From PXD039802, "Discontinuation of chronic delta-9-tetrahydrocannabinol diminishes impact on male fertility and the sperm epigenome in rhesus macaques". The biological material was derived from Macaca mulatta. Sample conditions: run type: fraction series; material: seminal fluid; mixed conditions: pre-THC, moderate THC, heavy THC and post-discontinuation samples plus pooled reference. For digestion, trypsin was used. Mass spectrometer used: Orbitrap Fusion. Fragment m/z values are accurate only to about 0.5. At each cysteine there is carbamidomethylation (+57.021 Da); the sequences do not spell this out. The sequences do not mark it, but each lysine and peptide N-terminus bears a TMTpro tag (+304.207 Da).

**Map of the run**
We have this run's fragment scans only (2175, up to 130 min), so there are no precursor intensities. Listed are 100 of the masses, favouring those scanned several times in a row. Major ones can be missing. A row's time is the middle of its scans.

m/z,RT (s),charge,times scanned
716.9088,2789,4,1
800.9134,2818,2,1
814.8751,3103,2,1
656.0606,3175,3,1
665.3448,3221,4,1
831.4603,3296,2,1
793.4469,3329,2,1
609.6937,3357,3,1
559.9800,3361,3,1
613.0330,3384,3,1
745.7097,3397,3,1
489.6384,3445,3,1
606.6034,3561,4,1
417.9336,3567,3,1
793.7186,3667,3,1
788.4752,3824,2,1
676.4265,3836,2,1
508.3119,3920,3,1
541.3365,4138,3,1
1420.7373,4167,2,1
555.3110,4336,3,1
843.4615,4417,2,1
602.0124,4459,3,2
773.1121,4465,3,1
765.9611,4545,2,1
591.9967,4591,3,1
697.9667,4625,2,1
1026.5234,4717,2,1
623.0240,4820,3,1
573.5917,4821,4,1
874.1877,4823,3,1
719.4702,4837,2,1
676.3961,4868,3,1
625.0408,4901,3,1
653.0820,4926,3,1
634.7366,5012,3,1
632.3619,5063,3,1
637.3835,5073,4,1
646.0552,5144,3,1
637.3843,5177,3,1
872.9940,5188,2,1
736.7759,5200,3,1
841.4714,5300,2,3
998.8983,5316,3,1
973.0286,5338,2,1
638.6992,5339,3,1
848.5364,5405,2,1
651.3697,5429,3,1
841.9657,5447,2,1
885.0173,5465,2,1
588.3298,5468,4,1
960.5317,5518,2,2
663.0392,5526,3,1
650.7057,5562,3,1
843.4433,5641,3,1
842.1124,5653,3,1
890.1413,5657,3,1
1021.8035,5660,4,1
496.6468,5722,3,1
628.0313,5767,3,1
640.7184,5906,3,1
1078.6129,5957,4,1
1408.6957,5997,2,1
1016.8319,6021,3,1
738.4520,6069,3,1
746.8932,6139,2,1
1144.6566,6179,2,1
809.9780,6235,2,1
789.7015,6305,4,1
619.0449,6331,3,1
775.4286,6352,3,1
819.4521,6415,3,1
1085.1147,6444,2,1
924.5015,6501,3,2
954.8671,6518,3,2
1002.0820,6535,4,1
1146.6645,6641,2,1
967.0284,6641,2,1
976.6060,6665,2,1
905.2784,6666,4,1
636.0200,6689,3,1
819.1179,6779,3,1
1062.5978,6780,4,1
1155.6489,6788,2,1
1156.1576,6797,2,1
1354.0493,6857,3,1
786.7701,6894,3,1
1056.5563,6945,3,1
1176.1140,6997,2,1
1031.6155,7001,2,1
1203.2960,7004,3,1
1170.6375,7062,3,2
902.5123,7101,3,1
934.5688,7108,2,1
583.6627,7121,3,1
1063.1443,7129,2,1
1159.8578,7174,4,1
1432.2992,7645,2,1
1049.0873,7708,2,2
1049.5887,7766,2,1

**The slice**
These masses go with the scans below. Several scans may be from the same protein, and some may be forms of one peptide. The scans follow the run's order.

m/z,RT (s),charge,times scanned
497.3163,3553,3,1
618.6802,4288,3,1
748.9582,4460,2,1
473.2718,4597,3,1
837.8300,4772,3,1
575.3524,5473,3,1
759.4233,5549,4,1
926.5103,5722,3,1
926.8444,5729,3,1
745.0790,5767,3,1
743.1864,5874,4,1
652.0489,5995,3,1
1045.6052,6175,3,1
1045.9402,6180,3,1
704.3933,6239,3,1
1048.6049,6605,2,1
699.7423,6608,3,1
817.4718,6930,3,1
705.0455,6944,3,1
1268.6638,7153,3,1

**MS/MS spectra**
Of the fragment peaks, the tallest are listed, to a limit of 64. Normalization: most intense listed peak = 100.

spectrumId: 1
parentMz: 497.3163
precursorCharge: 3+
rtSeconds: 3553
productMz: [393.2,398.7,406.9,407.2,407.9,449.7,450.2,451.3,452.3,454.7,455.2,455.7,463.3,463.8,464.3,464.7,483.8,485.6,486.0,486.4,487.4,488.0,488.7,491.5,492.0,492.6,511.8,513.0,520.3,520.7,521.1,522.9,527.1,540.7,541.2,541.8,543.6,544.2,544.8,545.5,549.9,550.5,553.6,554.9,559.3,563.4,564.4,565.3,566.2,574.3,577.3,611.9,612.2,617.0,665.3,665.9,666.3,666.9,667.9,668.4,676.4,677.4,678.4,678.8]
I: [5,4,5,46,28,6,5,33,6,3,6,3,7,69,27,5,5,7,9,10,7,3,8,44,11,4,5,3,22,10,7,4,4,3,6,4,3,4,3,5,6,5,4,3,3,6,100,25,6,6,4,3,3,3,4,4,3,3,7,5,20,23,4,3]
Peptide matches:
#1 GSLNHLLK	secure, 99%
Annotation:
  407.2 b5++
  407.9 y4++
  451.3 y1
  452.3 y1 13C
  463.8 b6++
  491.5 parent-H2O+++
  520.3 b7++
  564.4 y2
  565.3 y2 13C
  676.4 b4
  677.4 y3
  678.4 y3 13C

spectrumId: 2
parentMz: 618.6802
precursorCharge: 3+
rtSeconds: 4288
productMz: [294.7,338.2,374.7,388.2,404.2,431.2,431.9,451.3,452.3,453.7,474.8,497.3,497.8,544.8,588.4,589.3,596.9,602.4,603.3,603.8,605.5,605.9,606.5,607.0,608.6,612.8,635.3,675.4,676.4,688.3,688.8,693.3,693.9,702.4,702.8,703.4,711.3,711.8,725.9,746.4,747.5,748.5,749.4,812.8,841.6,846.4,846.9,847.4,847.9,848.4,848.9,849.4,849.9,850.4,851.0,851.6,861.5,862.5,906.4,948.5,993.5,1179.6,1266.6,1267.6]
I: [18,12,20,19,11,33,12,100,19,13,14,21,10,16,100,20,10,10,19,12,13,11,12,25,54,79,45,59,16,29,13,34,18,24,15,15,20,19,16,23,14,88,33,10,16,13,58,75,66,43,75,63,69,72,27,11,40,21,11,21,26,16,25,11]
Peptide matches:
#1 VCALLSCASHK	secure, 99%
Annotation:
  294.7 y2++
  338.2 y3++
  404.2 b1
  431.2 b5++ or y9+++
  451.3 y1
  452.3 y1 13C
  453.7 y5++
  474.8 b6++
  497.3 y6++
  588.4 y2
  589.3 y2 13C
  612.8 parent-H2O+++
  635.3 b3
  675.4 y3
  676.4 y3 13C
  693.3 b10-H2O++
  702.4 b10++
  725.9 y10++
  746.4 y4
  747.5 y4 13C
  748.5 b4
  749.4 b4 13C
  861.5 b5
  862.5 b5 13C
  906.4 y5
  948.5 b6
  993.5 y6
  1179.6 b8
  1266.6 b9
  1267.6 b9 13C

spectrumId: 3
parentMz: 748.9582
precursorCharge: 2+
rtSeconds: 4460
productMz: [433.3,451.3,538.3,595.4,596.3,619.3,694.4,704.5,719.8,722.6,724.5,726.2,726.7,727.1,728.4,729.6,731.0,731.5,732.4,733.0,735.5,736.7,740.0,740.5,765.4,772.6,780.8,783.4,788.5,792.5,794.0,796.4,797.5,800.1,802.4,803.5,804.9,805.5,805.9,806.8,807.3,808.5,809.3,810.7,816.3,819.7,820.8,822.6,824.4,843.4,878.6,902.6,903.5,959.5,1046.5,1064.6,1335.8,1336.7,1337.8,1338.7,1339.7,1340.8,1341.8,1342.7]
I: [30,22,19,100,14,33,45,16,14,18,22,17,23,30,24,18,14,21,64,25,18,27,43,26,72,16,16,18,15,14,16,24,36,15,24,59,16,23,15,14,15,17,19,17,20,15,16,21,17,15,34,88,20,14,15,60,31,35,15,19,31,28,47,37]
Peptide matches:
#1 QWLAVGSK	secure, 99%
Annotation:
  433.3 b1
  451.3 y1
  538.3 y2
  595.4 y3
  596.3 y3 13C
  619.3 b2
  694.4 y4
  704.5 a3
  732.4 b3
  740.0 parent-H2O++
  765.4 y5
  803.5 b4
  878.6 y6
  902.6 b5
  903.5 b5 13C
  959.5 b6
  1046.5 b7
  1064.6 y7

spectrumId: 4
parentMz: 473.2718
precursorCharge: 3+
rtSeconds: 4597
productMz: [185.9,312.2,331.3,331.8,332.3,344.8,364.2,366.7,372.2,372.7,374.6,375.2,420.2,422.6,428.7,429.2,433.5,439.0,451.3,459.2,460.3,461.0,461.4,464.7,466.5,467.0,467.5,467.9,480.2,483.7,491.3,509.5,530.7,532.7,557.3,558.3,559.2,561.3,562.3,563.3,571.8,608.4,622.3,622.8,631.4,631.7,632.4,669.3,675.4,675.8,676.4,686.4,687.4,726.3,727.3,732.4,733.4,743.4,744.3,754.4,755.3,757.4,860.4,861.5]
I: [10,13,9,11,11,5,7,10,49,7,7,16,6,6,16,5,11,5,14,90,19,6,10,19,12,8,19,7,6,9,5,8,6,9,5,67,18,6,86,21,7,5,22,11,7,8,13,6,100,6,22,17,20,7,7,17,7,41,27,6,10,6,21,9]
Peptide matches:
#1 WALGQVFHR	secure, 99%
Annotation:
  312.2 y2
  366.7 b4++
  372.2 y6++
  428.7 y7++
  459.2 y3
  460.3 y3 13C
  467.5 parent-H2O+++
  480.2 b6++
  491.3 b1
  558.3 y4
  559.2 y4 13C
  562.3 b2
  563.3 b2 13C
  622.3 b8++
  669.3 y5-NH3
  675.4 b3
  686.4 y5
  726.3 y6-NH3
  732.4 b4
  733.4 b4 13C
  743.4 y6
  860.4 b5
  861.5 b5 13C

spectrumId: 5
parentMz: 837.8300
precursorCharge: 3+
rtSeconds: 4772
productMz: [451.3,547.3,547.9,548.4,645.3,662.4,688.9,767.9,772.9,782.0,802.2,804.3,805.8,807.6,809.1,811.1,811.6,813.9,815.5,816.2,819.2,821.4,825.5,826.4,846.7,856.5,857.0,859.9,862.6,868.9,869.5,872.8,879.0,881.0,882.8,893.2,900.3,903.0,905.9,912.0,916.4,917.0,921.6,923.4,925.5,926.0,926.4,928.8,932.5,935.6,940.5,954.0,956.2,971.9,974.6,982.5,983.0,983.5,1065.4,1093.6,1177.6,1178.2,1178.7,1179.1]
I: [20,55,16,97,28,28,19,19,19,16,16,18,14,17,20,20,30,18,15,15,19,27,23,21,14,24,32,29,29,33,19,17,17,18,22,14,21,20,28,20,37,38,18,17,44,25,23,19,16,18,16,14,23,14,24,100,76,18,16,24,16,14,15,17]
Peptide matches:
#1 KNLEPVSWSSLNPK	secure, 99%
Annotation:
  451.3 y1
  547.3 b4++
  548.4 y2
  645.3 b6++ or y3-NH3
  662.4 y3
  688.9 b7++
  782.0 b8++
  825.5 b9++
  862.6 y5
  868.9 b10++
  925.5 b11++
  982.5 b12++
  1093.6 b4

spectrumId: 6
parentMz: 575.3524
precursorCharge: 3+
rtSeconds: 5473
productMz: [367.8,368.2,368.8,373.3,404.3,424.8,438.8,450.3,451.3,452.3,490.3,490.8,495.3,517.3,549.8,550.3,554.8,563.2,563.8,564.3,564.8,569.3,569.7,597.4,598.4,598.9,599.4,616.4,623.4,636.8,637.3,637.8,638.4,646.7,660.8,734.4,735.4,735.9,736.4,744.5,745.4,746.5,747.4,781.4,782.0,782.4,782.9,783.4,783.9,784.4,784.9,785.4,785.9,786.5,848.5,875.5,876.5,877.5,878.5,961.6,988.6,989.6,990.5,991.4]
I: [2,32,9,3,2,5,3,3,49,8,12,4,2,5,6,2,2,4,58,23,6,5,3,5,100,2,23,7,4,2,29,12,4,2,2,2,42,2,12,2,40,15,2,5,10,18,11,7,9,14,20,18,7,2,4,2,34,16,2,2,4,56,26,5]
Peptide matches:
#1 VIVEMIHFK	secure, 99%
Annotation:
  368.2 y3++
  373.3 b4++
  404.3 b1
  424.8 y4++
  438.8 b5++
  451.3 y1
  452.3 y1 13C
  490.3 y5++
  495.3 b6++
  517.3 b2
  563.8 b7++
  598.4 y2
  616.4 b3
  637.3 b8++
  660.8 y8++
  735.4 y3
  745.4 b4
  746.5 b4 13C
  848.5 y4
  876.5 b5
  877.5 b5 13C
  989.6 b6
  990.5 b6 13C

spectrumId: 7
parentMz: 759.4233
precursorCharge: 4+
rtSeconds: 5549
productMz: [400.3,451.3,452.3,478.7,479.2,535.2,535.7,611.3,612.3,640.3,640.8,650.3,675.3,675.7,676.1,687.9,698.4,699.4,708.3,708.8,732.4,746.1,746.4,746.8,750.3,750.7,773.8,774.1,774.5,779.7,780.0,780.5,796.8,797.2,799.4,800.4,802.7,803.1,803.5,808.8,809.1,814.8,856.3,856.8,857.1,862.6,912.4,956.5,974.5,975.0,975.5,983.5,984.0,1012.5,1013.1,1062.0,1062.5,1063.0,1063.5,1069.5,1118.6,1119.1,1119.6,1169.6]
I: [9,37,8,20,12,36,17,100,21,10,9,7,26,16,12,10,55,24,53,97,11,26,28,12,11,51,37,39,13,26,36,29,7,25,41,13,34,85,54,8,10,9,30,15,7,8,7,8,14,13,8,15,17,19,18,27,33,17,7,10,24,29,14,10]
Peptide matches:
#1 HIANTDIPIPTHYFVVLTSCK	secure, 99%
Annotation:
  400.3 y4++
  451.3 y1
  452.3 y1 13C
  478.7 b6++
  535.2 b7++
  611.3 y2
  612.3 y2 13C
  640.3 b9++
  698.4 y3
  699.4 y3 13C
  799.4 y4
  800.4 y4 13C
  912.4 y5
  956.5 b6
  984.0 y14++
  1012.5 b15++
  1062.5 b16++
  1069.5 b7
  1119.1 b17++
  1169.6 b18++

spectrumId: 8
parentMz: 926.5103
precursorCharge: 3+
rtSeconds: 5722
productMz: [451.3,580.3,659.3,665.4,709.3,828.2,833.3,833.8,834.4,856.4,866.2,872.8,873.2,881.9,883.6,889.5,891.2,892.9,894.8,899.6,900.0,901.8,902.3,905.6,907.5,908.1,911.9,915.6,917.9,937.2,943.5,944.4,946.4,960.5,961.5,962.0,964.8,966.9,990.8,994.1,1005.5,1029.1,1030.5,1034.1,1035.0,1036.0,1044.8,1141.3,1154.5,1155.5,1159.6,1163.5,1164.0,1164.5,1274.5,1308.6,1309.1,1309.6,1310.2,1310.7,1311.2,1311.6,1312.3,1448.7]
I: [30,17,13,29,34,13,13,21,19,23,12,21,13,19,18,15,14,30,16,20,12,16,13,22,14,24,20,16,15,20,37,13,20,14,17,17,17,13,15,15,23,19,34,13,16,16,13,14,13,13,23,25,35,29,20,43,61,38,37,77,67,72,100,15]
Peptide matches:
#1 FQEFSPNYMGLEFKK	secure, 99%
Annotation:
  451.3 y1
  580.3 b2
  659.3 b8++
  665.4 y6++
  709.3 b3
  856.4 b4
  883.6 y2
  917.9 y10++
  943.5 b5
  944.4 b5 13C
  962.0 y11++
  1030.5 y3
  1035.0 y12++
  1154.5 b7
  1159.6 y4
  1163.5 y14++
  1164.5 b14++
  1448.7 b9

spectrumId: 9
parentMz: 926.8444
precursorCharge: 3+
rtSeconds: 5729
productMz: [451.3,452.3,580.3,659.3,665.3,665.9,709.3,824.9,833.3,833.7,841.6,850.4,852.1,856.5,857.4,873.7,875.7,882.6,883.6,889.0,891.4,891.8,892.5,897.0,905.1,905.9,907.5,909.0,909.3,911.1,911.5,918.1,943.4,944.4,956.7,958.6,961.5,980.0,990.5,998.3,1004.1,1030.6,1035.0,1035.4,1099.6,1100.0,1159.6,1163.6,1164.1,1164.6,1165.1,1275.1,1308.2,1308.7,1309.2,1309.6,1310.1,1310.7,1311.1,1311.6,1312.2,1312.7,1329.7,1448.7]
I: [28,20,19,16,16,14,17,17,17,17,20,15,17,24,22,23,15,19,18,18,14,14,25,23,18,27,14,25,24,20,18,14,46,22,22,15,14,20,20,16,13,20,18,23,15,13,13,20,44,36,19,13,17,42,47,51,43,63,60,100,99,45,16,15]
Peptide matches:
#1 FQEFSPNYMGLEFKK as its M+1 isotope	secure, 99%
Annotation:
  451.3 y1
  659.3 b8++
  709.3 b3
  856.5 b4
  918.1 y10++
  943.4 b5
  944.4 b5 13C
  961.5 y11++
  1030.6 y3
  1035.4 y12++
  1099.6 y13++
  1159.6 y4
  1163.6 y14++
  1164.6 b14++
  1329.7 y6
  1448.7 b9

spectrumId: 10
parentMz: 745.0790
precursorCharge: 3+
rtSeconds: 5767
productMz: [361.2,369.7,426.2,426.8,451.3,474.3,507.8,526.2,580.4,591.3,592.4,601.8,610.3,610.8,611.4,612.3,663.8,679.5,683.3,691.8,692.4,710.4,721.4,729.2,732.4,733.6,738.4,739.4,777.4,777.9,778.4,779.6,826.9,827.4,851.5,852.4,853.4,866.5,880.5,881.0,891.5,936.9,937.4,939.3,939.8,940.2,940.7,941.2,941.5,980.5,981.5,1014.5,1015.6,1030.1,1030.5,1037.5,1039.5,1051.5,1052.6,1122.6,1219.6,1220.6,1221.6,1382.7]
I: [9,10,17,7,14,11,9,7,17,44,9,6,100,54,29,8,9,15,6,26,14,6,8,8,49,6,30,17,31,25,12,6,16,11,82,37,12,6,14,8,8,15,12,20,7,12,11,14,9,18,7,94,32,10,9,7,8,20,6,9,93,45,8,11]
Peptide matches:
#1 SAQFLYPAAQLQHLWR	secure, 99%
Annotation:
  361.2 y2
  426.8 y6++
  474.3 y3
  507.8 b6++
  526.2 y8++
  591.3 b3
  592.4 b3 13C
  610.3 y10++
  611.4 y4
  612.3 y4 13C
  691.8 y11++ or b10++
  710.4 a4
  738.4 b4
  851.5 b5
  852.4 y6
  853.4 y6 13C
  880.5 b13++
  936.9 b14++
  980.5 y7
  981.5 y7 13C
  1014.5 b6
  1015.6 b6 13C
  1030.1 b15++
  1051.5 y8
  1052.6 y8 13C
  1122.6 y9
  1219.6 y10
  1220.6 y10 13C
  1382.7 y11

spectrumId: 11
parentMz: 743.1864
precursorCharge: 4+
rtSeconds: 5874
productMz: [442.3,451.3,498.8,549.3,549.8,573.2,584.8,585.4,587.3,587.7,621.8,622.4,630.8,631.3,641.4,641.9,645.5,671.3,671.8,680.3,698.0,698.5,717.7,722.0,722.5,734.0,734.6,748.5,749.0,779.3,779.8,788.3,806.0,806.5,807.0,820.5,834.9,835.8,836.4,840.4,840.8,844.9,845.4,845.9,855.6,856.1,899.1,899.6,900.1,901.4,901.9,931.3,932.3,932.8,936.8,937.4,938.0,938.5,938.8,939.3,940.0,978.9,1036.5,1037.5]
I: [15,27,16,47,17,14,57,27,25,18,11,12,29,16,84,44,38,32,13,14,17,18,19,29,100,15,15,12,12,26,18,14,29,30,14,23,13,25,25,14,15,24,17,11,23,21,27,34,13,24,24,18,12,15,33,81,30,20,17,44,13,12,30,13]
Peptide matches:
#1 ICIESEHSVDTLLATLKK	secure, 99%
Annotation:
  451.3 y1
  549.3 y4++
  584.8 y5++
  641.4 y6++
  645.5 y12+++
  671.3 b9-H2O++
  680.3 b9++
  788.3 b11++
  806.0 y9++
  820.5 b4
  844.9 b12++
  855.6 y10++
  899.6 y11++
  901.4 b13++
  937.4 b14++
  1036.5 b6
  1037.5 b6 13C

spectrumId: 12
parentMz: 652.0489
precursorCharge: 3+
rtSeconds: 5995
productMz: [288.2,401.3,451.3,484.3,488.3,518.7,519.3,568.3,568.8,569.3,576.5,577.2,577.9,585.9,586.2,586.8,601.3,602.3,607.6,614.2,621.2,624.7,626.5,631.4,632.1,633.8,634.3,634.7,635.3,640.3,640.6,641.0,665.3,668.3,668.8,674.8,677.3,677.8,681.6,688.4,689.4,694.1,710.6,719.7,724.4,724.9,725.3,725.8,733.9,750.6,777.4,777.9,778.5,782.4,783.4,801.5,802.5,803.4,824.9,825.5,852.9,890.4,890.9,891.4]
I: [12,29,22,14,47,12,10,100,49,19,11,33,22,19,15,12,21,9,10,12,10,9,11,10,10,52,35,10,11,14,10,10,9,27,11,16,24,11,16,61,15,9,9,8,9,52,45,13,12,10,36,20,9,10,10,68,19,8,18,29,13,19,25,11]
Peptide matches:
#1 YGASVQGSVLSLSLLR	probable, 90%
Annotation:
  288.2 y2
  401.3 y3
  488.3 y4
  568.3 a3
  577.2 b9++
  601.3 y5
  602.3 y5 13C
  633.8 b10++
  688.4 y6
  689.4 y6 13C
  724.9 b12-H2O++
  733.9 b12++
  777.4 b13++
  782.4 b5
  801.5 y7
  802.5 y7 13C
  890.4 b15++

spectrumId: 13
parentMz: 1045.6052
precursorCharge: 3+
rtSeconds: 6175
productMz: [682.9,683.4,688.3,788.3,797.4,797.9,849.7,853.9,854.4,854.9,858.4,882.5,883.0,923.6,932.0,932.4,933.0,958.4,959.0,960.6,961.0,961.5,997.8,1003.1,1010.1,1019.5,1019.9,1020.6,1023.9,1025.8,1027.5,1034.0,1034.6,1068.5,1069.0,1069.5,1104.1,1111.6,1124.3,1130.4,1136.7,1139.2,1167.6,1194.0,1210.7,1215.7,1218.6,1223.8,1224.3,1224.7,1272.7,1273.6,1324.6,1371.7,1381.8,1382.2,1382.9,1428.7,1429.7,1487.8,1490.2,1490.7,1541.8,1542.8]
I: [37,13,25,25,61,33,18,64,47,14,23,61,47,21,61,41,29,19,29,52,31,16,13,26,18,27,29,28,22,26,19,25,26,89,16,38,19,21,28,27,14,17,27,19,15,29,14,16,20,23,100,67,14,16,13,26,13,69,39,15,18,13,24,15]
Peptide matches:
#1 KTLIANDGTALGVGFPIGITVDPTR	secure, 99%
Annotation:
  682.9 b7++
  688.3 y6
  797.4 b10++
  853.9 b11++
  858.4 y8
  882.5 b12++
  932.0 b13++
  960.6 b14++
  1034.6 b15++
  1068.5 y10
  1139.2 b17++
  1167.6 b18++
  1215.7 y11
  1224.7 b19++
  1272.7 y12
  1273.6 y12 13C
  1324.6 b21++
  1371.7 y13
  1382.2 b22++
  1428.7 y14
  1429.7 y14 13C
  1541.8 y15
  1542.8 y15 13C

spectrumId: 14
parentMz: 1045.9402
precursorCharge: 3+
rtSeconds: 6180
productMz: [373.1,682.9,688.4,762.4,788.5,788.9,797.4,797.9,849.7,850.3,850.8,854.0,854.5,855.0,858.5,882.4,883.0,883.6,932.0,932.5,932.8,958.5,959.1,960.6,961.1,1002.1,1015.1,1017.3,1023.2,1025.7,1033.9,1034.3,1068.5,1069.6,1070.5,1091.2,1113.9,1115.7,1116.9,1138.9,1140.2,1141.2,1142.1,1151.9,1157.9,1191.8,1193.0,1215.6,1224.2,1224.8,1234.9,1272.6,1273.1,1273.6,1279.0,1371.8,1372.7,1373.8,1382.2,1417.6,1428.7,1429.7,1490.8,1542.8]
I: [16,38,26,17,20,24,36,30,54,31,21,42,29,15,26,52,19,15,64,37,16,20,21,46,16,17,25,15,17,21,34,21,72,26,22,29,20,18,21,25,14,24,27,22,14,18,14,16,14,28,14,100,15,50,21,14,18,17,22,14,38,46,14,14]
Peptide matches:
#1 KTLIANDGTALGVGFPIGITVDPTR as its M+1 isotope	probable, 90%
Annotation:
  373.1 y3
  682.9 b7++
  688.4 y6
  762.4 y15-H2O++ or b9++
  797.4 b10++
  854.0 b11++
  858.5 y8
  882.4 b12++
  932.0 b13++
  960.6 b14++
  1033.9 b15++
  1068.5 y10
  1069.6 y10 13C
  1140.2 y23-H2O++
  1215.6 y11
  1224.2 b19++
  1272.6 y12
  1371.8 y13
  1382.2 b22++
  1428.7 y14

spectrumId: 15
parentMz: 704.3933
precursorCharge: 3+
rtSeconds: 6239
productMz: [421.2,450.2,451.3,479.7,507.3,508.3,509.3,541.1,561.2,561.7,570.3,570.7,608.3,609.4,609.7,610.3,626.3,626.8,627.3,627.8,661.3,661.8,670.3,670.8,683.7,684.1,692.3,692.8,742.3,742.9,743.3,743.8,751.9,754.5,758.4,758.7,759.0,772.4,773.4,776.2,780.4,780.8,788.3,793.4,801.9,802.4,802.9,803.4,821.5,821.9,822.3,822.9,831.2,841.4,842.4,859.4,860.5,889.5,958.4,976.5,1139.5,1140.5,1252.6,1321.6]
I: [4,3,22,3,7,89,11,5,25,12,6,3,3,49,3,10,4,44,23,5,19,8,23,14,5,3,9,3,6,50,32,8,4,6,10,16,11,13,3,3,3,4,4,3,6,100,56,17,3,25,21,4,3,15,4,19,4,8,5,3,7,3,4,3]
Peptide matches:
#1 GLEWVSYISYTGK	secure, 99%
Annotation:
  451.3 y1
  479.7 b6-H2O++
  508.3 y2
  509.3 y2 13C
  561.2 b7-H2O++
  570.3 b7++
  609.4 y3
  626.8 b8++
  661.3 y9++ or b9-H2O++
  670.3 b9++
  742.9 b10-H2O++
  751.9 b10++
  772.4 y4
  773.4 y4 13C
  793.4 b11-H2O++
  802.4 b11++
  821.9 b12-H2O++
  841.4 y5-H2O
  859.4 y5
  860.5 y5 13C
  889.5 b5
  976.5 b6
  1139.5 b7
  1140.5 b7 13C
  1252.6 b8

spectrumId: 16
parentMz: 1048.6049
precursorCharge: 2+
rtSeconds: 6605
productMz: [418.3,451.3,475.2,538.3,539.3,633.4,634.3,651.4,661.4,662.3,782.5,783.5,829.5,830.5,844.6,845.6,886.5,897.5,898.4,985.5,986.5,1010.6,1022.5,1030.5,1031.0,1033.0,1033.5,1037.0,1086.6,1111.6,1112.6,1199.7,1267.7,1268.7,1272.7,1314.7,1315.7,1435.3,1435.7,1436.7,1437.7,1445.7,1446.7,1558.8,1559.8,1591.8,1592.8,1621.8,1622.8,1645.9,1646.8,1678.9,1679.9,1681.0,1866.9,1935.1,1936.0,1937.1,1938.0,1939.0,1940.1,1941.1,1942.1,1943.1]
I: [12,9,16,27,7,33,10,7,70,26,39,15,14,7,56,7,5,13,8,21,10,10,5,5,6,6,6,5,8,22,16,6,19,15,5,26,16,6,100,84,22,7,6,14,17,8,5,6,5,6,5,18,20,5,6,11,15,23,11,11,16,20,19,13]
Peptide matches:
#1 LGWPAGVTLDMISK	secure, 99%
Annotation:
  418.3 b1
  451.3 y1
  475.2 b2
  538.3 y2
  539.3 y2 13C
  633.4 a3
  651.4 y3
  661.4 b3
  662.3 b3 13C
  782.5 y4
  783.5 y4 13C
  829.5 b5
  830.5 b5 13C
  886.5 b6
  897.5 y5
  898.4 y5 13C
  985.5 b7
  986.5 b7 13C
  1010.6 y6
  1086.6 b8
  1111.6 y7
  1112.6 y7 13C
  1199.7 b9
  1267.7 y9
  1268.7 y9 13C
  1314.7 b10
  1315.7 b10 13C
  1435.7 y11
  1436.7 y11 13C
  1445.7 b11
  1446.7 b11 13C
  1558.8 b12
  1621.8 y12
  1622.8 y12 13C
  1645.9 b13
  1646.8 b13 13C
  1678.9 y13
  1679.9 y13 13C

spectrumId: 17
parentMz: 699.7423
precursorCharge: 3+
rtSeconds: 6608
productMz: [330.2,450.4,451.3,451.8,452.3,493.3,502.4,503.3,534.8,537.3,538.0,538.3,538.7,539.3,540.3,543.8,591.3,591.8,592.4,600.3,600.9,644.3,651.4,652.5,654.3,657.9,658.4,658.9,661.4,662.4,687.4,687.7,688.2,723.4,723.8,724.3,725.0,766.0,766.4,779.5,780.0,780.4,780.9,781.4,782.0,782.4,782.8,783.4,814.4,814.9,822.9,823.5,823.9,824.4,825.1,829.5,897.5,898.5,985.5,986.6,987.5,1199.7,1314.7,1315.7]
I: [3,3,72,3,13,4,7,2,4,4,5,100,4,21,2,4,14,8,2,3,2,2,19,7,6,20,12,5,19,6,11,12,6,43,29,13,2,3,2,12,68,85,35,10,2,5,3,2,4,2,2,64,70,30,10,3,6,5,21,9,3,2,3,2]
Peptide matches:
#1 LGWPAGVTLDMISK as its M+1 isotope	secure, 99%
Annotation:
  451.3 y1
  493.3 b7++
  534.8 b8-H2O++
  538.3 y2
  543.8 b8++
  591.3 b9-H2O++
  600.3 b9++
  651.4 y3
  652.5 y3 13C
  657.9 b10++
  661.4 b3
  662.4 b3 13C
  723.4 b11++
  780.4 b12++
  814.4 b13-H2O++
  823.9 b13++
  829.5 b5
  897.5 y5
  898.5 y5 13C
  985.5 b7
  986.6 b7 13C
  1199.7 b9
  1314.7 b10
  1315.7 b10 13C

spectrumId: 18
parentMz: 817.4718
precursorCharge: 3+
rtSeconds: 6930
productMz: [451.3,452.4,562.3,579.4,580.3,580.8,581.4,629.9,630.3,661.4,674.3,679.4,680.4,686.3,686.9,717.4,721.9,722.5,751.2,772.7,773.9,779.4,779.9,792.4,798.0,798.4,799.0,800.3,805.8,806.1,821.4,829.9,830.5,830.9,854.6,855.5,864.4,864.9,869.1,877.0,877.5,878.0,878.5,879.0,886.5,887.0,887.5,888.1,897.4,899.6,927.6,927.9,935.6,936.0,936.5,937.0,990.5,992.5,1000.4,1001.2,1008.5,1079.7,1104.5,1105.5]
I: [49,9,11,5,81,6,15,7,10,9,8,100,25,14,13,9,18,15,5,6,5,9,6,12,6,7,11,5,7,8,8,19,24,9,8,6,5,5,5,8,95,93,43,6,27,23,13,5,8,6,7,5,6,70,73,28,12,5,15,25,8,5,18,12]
Peptide matches:
#1 WLLLCNPGLADTIVEK	secure, 99%
Annotation:
  451.3 y1
  452.4 y1 13C
  562.3 y2-H2O
  580.3 y2
  630.3 b8++
  661.4 y3-H2O
  679.4 y3
  680.4 y3 13C
  686.3 b9++
  717.4 b3
  721.9 b10++ or y11-H2O++
  779.4 b11++
  792.4 y4
  829.9 b12++
  830.5 b4
  877.5 b13-H2O++
  886.5 b13++
  936.5 b14++
  990.5 b5
  1000.4 b15++
  1008.5 y6
  1079.7 y7
  1104.5 b6
  1105.5 b6 13C

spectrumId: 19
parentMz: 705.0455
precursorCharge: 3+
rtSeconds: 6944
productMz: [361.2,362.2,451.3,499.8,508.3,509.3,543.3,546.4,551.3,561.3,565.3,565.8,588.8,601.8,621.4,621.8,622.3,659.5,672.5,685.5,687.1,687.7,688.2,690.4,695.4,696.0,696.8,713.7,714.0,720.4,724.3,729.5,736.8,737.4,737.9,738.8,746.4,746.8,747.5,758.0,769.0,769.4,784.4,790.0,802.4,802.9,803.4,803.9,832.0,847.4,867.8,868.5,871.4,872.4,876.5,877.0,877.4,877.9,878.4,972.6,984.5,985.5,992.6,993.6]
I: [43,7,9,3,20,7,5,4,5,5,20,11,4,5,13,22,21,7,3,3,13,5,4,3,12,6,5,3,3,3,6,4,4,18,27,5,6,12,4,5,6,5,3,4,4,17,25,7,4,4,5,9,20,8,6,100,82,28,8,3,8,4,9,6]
Peptide matches:
#1 GLAIFGEHLFFTDWR	secure, 99%
Annotation:
  361.2 y2
  546.4 b3
  561.3 y8++
  565.3 b8++
  621.8 b9++
  659.5 b4
  695.4 b10++
  724.3 y5
  769.0 b11++
  784.4 y12++
  871.4 y6
  872.4 y6 13C
  877.4 b13++
  984.5 y7
  985.5 y7 13C
  992.6 b7
  993.6 b7 13C

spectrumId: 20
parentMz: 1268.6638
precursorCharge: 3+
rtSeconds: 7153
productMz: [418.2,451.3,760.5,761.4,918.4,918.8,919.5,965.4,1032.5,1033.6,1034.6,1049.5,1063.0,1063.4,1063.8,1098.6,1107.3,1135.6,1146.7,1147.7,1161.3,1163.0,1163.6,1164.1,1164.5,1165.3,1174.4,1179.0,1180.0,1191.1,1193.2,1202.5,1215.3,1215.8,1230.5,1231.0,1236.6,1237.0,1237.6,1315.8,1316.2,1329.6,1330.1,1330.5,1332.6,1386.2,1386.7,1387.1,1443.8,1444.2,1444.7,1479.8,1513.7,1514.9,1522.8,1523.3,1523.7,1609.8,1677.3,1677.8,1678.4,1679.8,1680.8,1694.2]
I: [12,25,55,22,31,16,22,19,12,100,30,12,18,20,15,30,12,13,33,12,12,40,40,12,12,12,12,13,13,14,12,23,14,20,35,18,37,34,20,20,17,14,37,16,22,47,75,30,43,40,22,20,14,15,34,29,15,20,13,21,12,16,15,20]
Peptide matches: unassigned

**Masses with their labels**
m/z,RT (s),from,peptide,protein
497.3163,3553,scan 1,GSLNHLLK,ENPP3
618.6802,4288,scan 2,VCALLSCASHK,aldose reductase (A0A8J8XER5)
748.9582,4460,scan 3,QWLAVGSK,ENPP3
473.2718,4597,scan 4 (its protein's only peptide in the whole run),WALGQVFHR,MGAT1 (rests on one peptide)
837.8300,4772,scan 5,KNLEPVSWSSLNPK,EFNB1
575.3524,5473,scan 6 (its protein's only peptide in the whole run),VIVEMIHFK,STC2 (rests on one peptide)
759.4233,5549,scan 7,HIANTDIPIPTHYFVVLTSCK,ENPP3
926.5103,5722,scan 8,FQEFSPNYMGLEFKK,EFNB1
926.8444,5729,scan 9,FQEFSPNYMGLEFKK as its M+1 isotope,EFNB1
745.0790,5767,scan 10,SAQFLYPAAQLQHLWR,MAN2C1
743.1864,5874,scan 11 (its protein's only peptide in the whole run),ICIESEHSVDTLLATLKK,ATOX1 (rests on one peptide)
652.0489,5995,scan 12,YGASVQGSVLSLSLLR,MAN2C1
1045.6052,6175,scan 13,KTLIANDGTALGVGFPIGITVDPTR,LRP2
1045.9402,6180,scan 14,KTLIANDGTALGVGFPIGITVDPTR as its M+1 isotope,LRP2
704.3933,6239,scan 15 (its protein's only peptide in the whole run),GLEWVSYISYTGK,IGHV3-136 (rests on one peptide)
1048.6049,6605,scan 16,LGWPAGVTLDMISK,LRP2
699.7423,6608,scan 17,LGWPAGVTLDMISK as its M+1 isotope,LRP2
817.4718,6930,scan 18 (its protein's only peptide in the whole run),WLLLCNPGLADTIVEK,PYGB (rests on one peptide)
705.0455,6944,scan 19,GLAIFGEHLFFTDWR,LRP2
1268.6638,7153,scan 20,not assigned,-

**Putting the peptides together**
- Scans 1, 3 and 7: 3 peptides of Ectonucleotide pyrophosphatase/phosphodiesterase family member 3 (ENPP3, F6TH66). These scans cover residues 465-472, 536-543 and 767-787 of its 874 residues.
- Scans 5, 8 and 9: 2 peptides of Ephrin-B1 (EFNB1, G7NRT3). These scans cover residues 30-43 and 114-128 of its 346 residues.
- Scans 10 and 12: 2 peptides of Alpha-mannosidase 2C1 (MAN2C1, I0FGW0). These scans cover residues 554-569 and 873-888 of its 1040 residues.
- Scans 13, 14, 16, 17 and 19: 3 peptides of Low-density lipoprotein receptor-related protein 2 (LRP2, A0A5F8ALS4). These scans cover residues 556-569, 918-932 and 1863-1887 of its 4660 residues.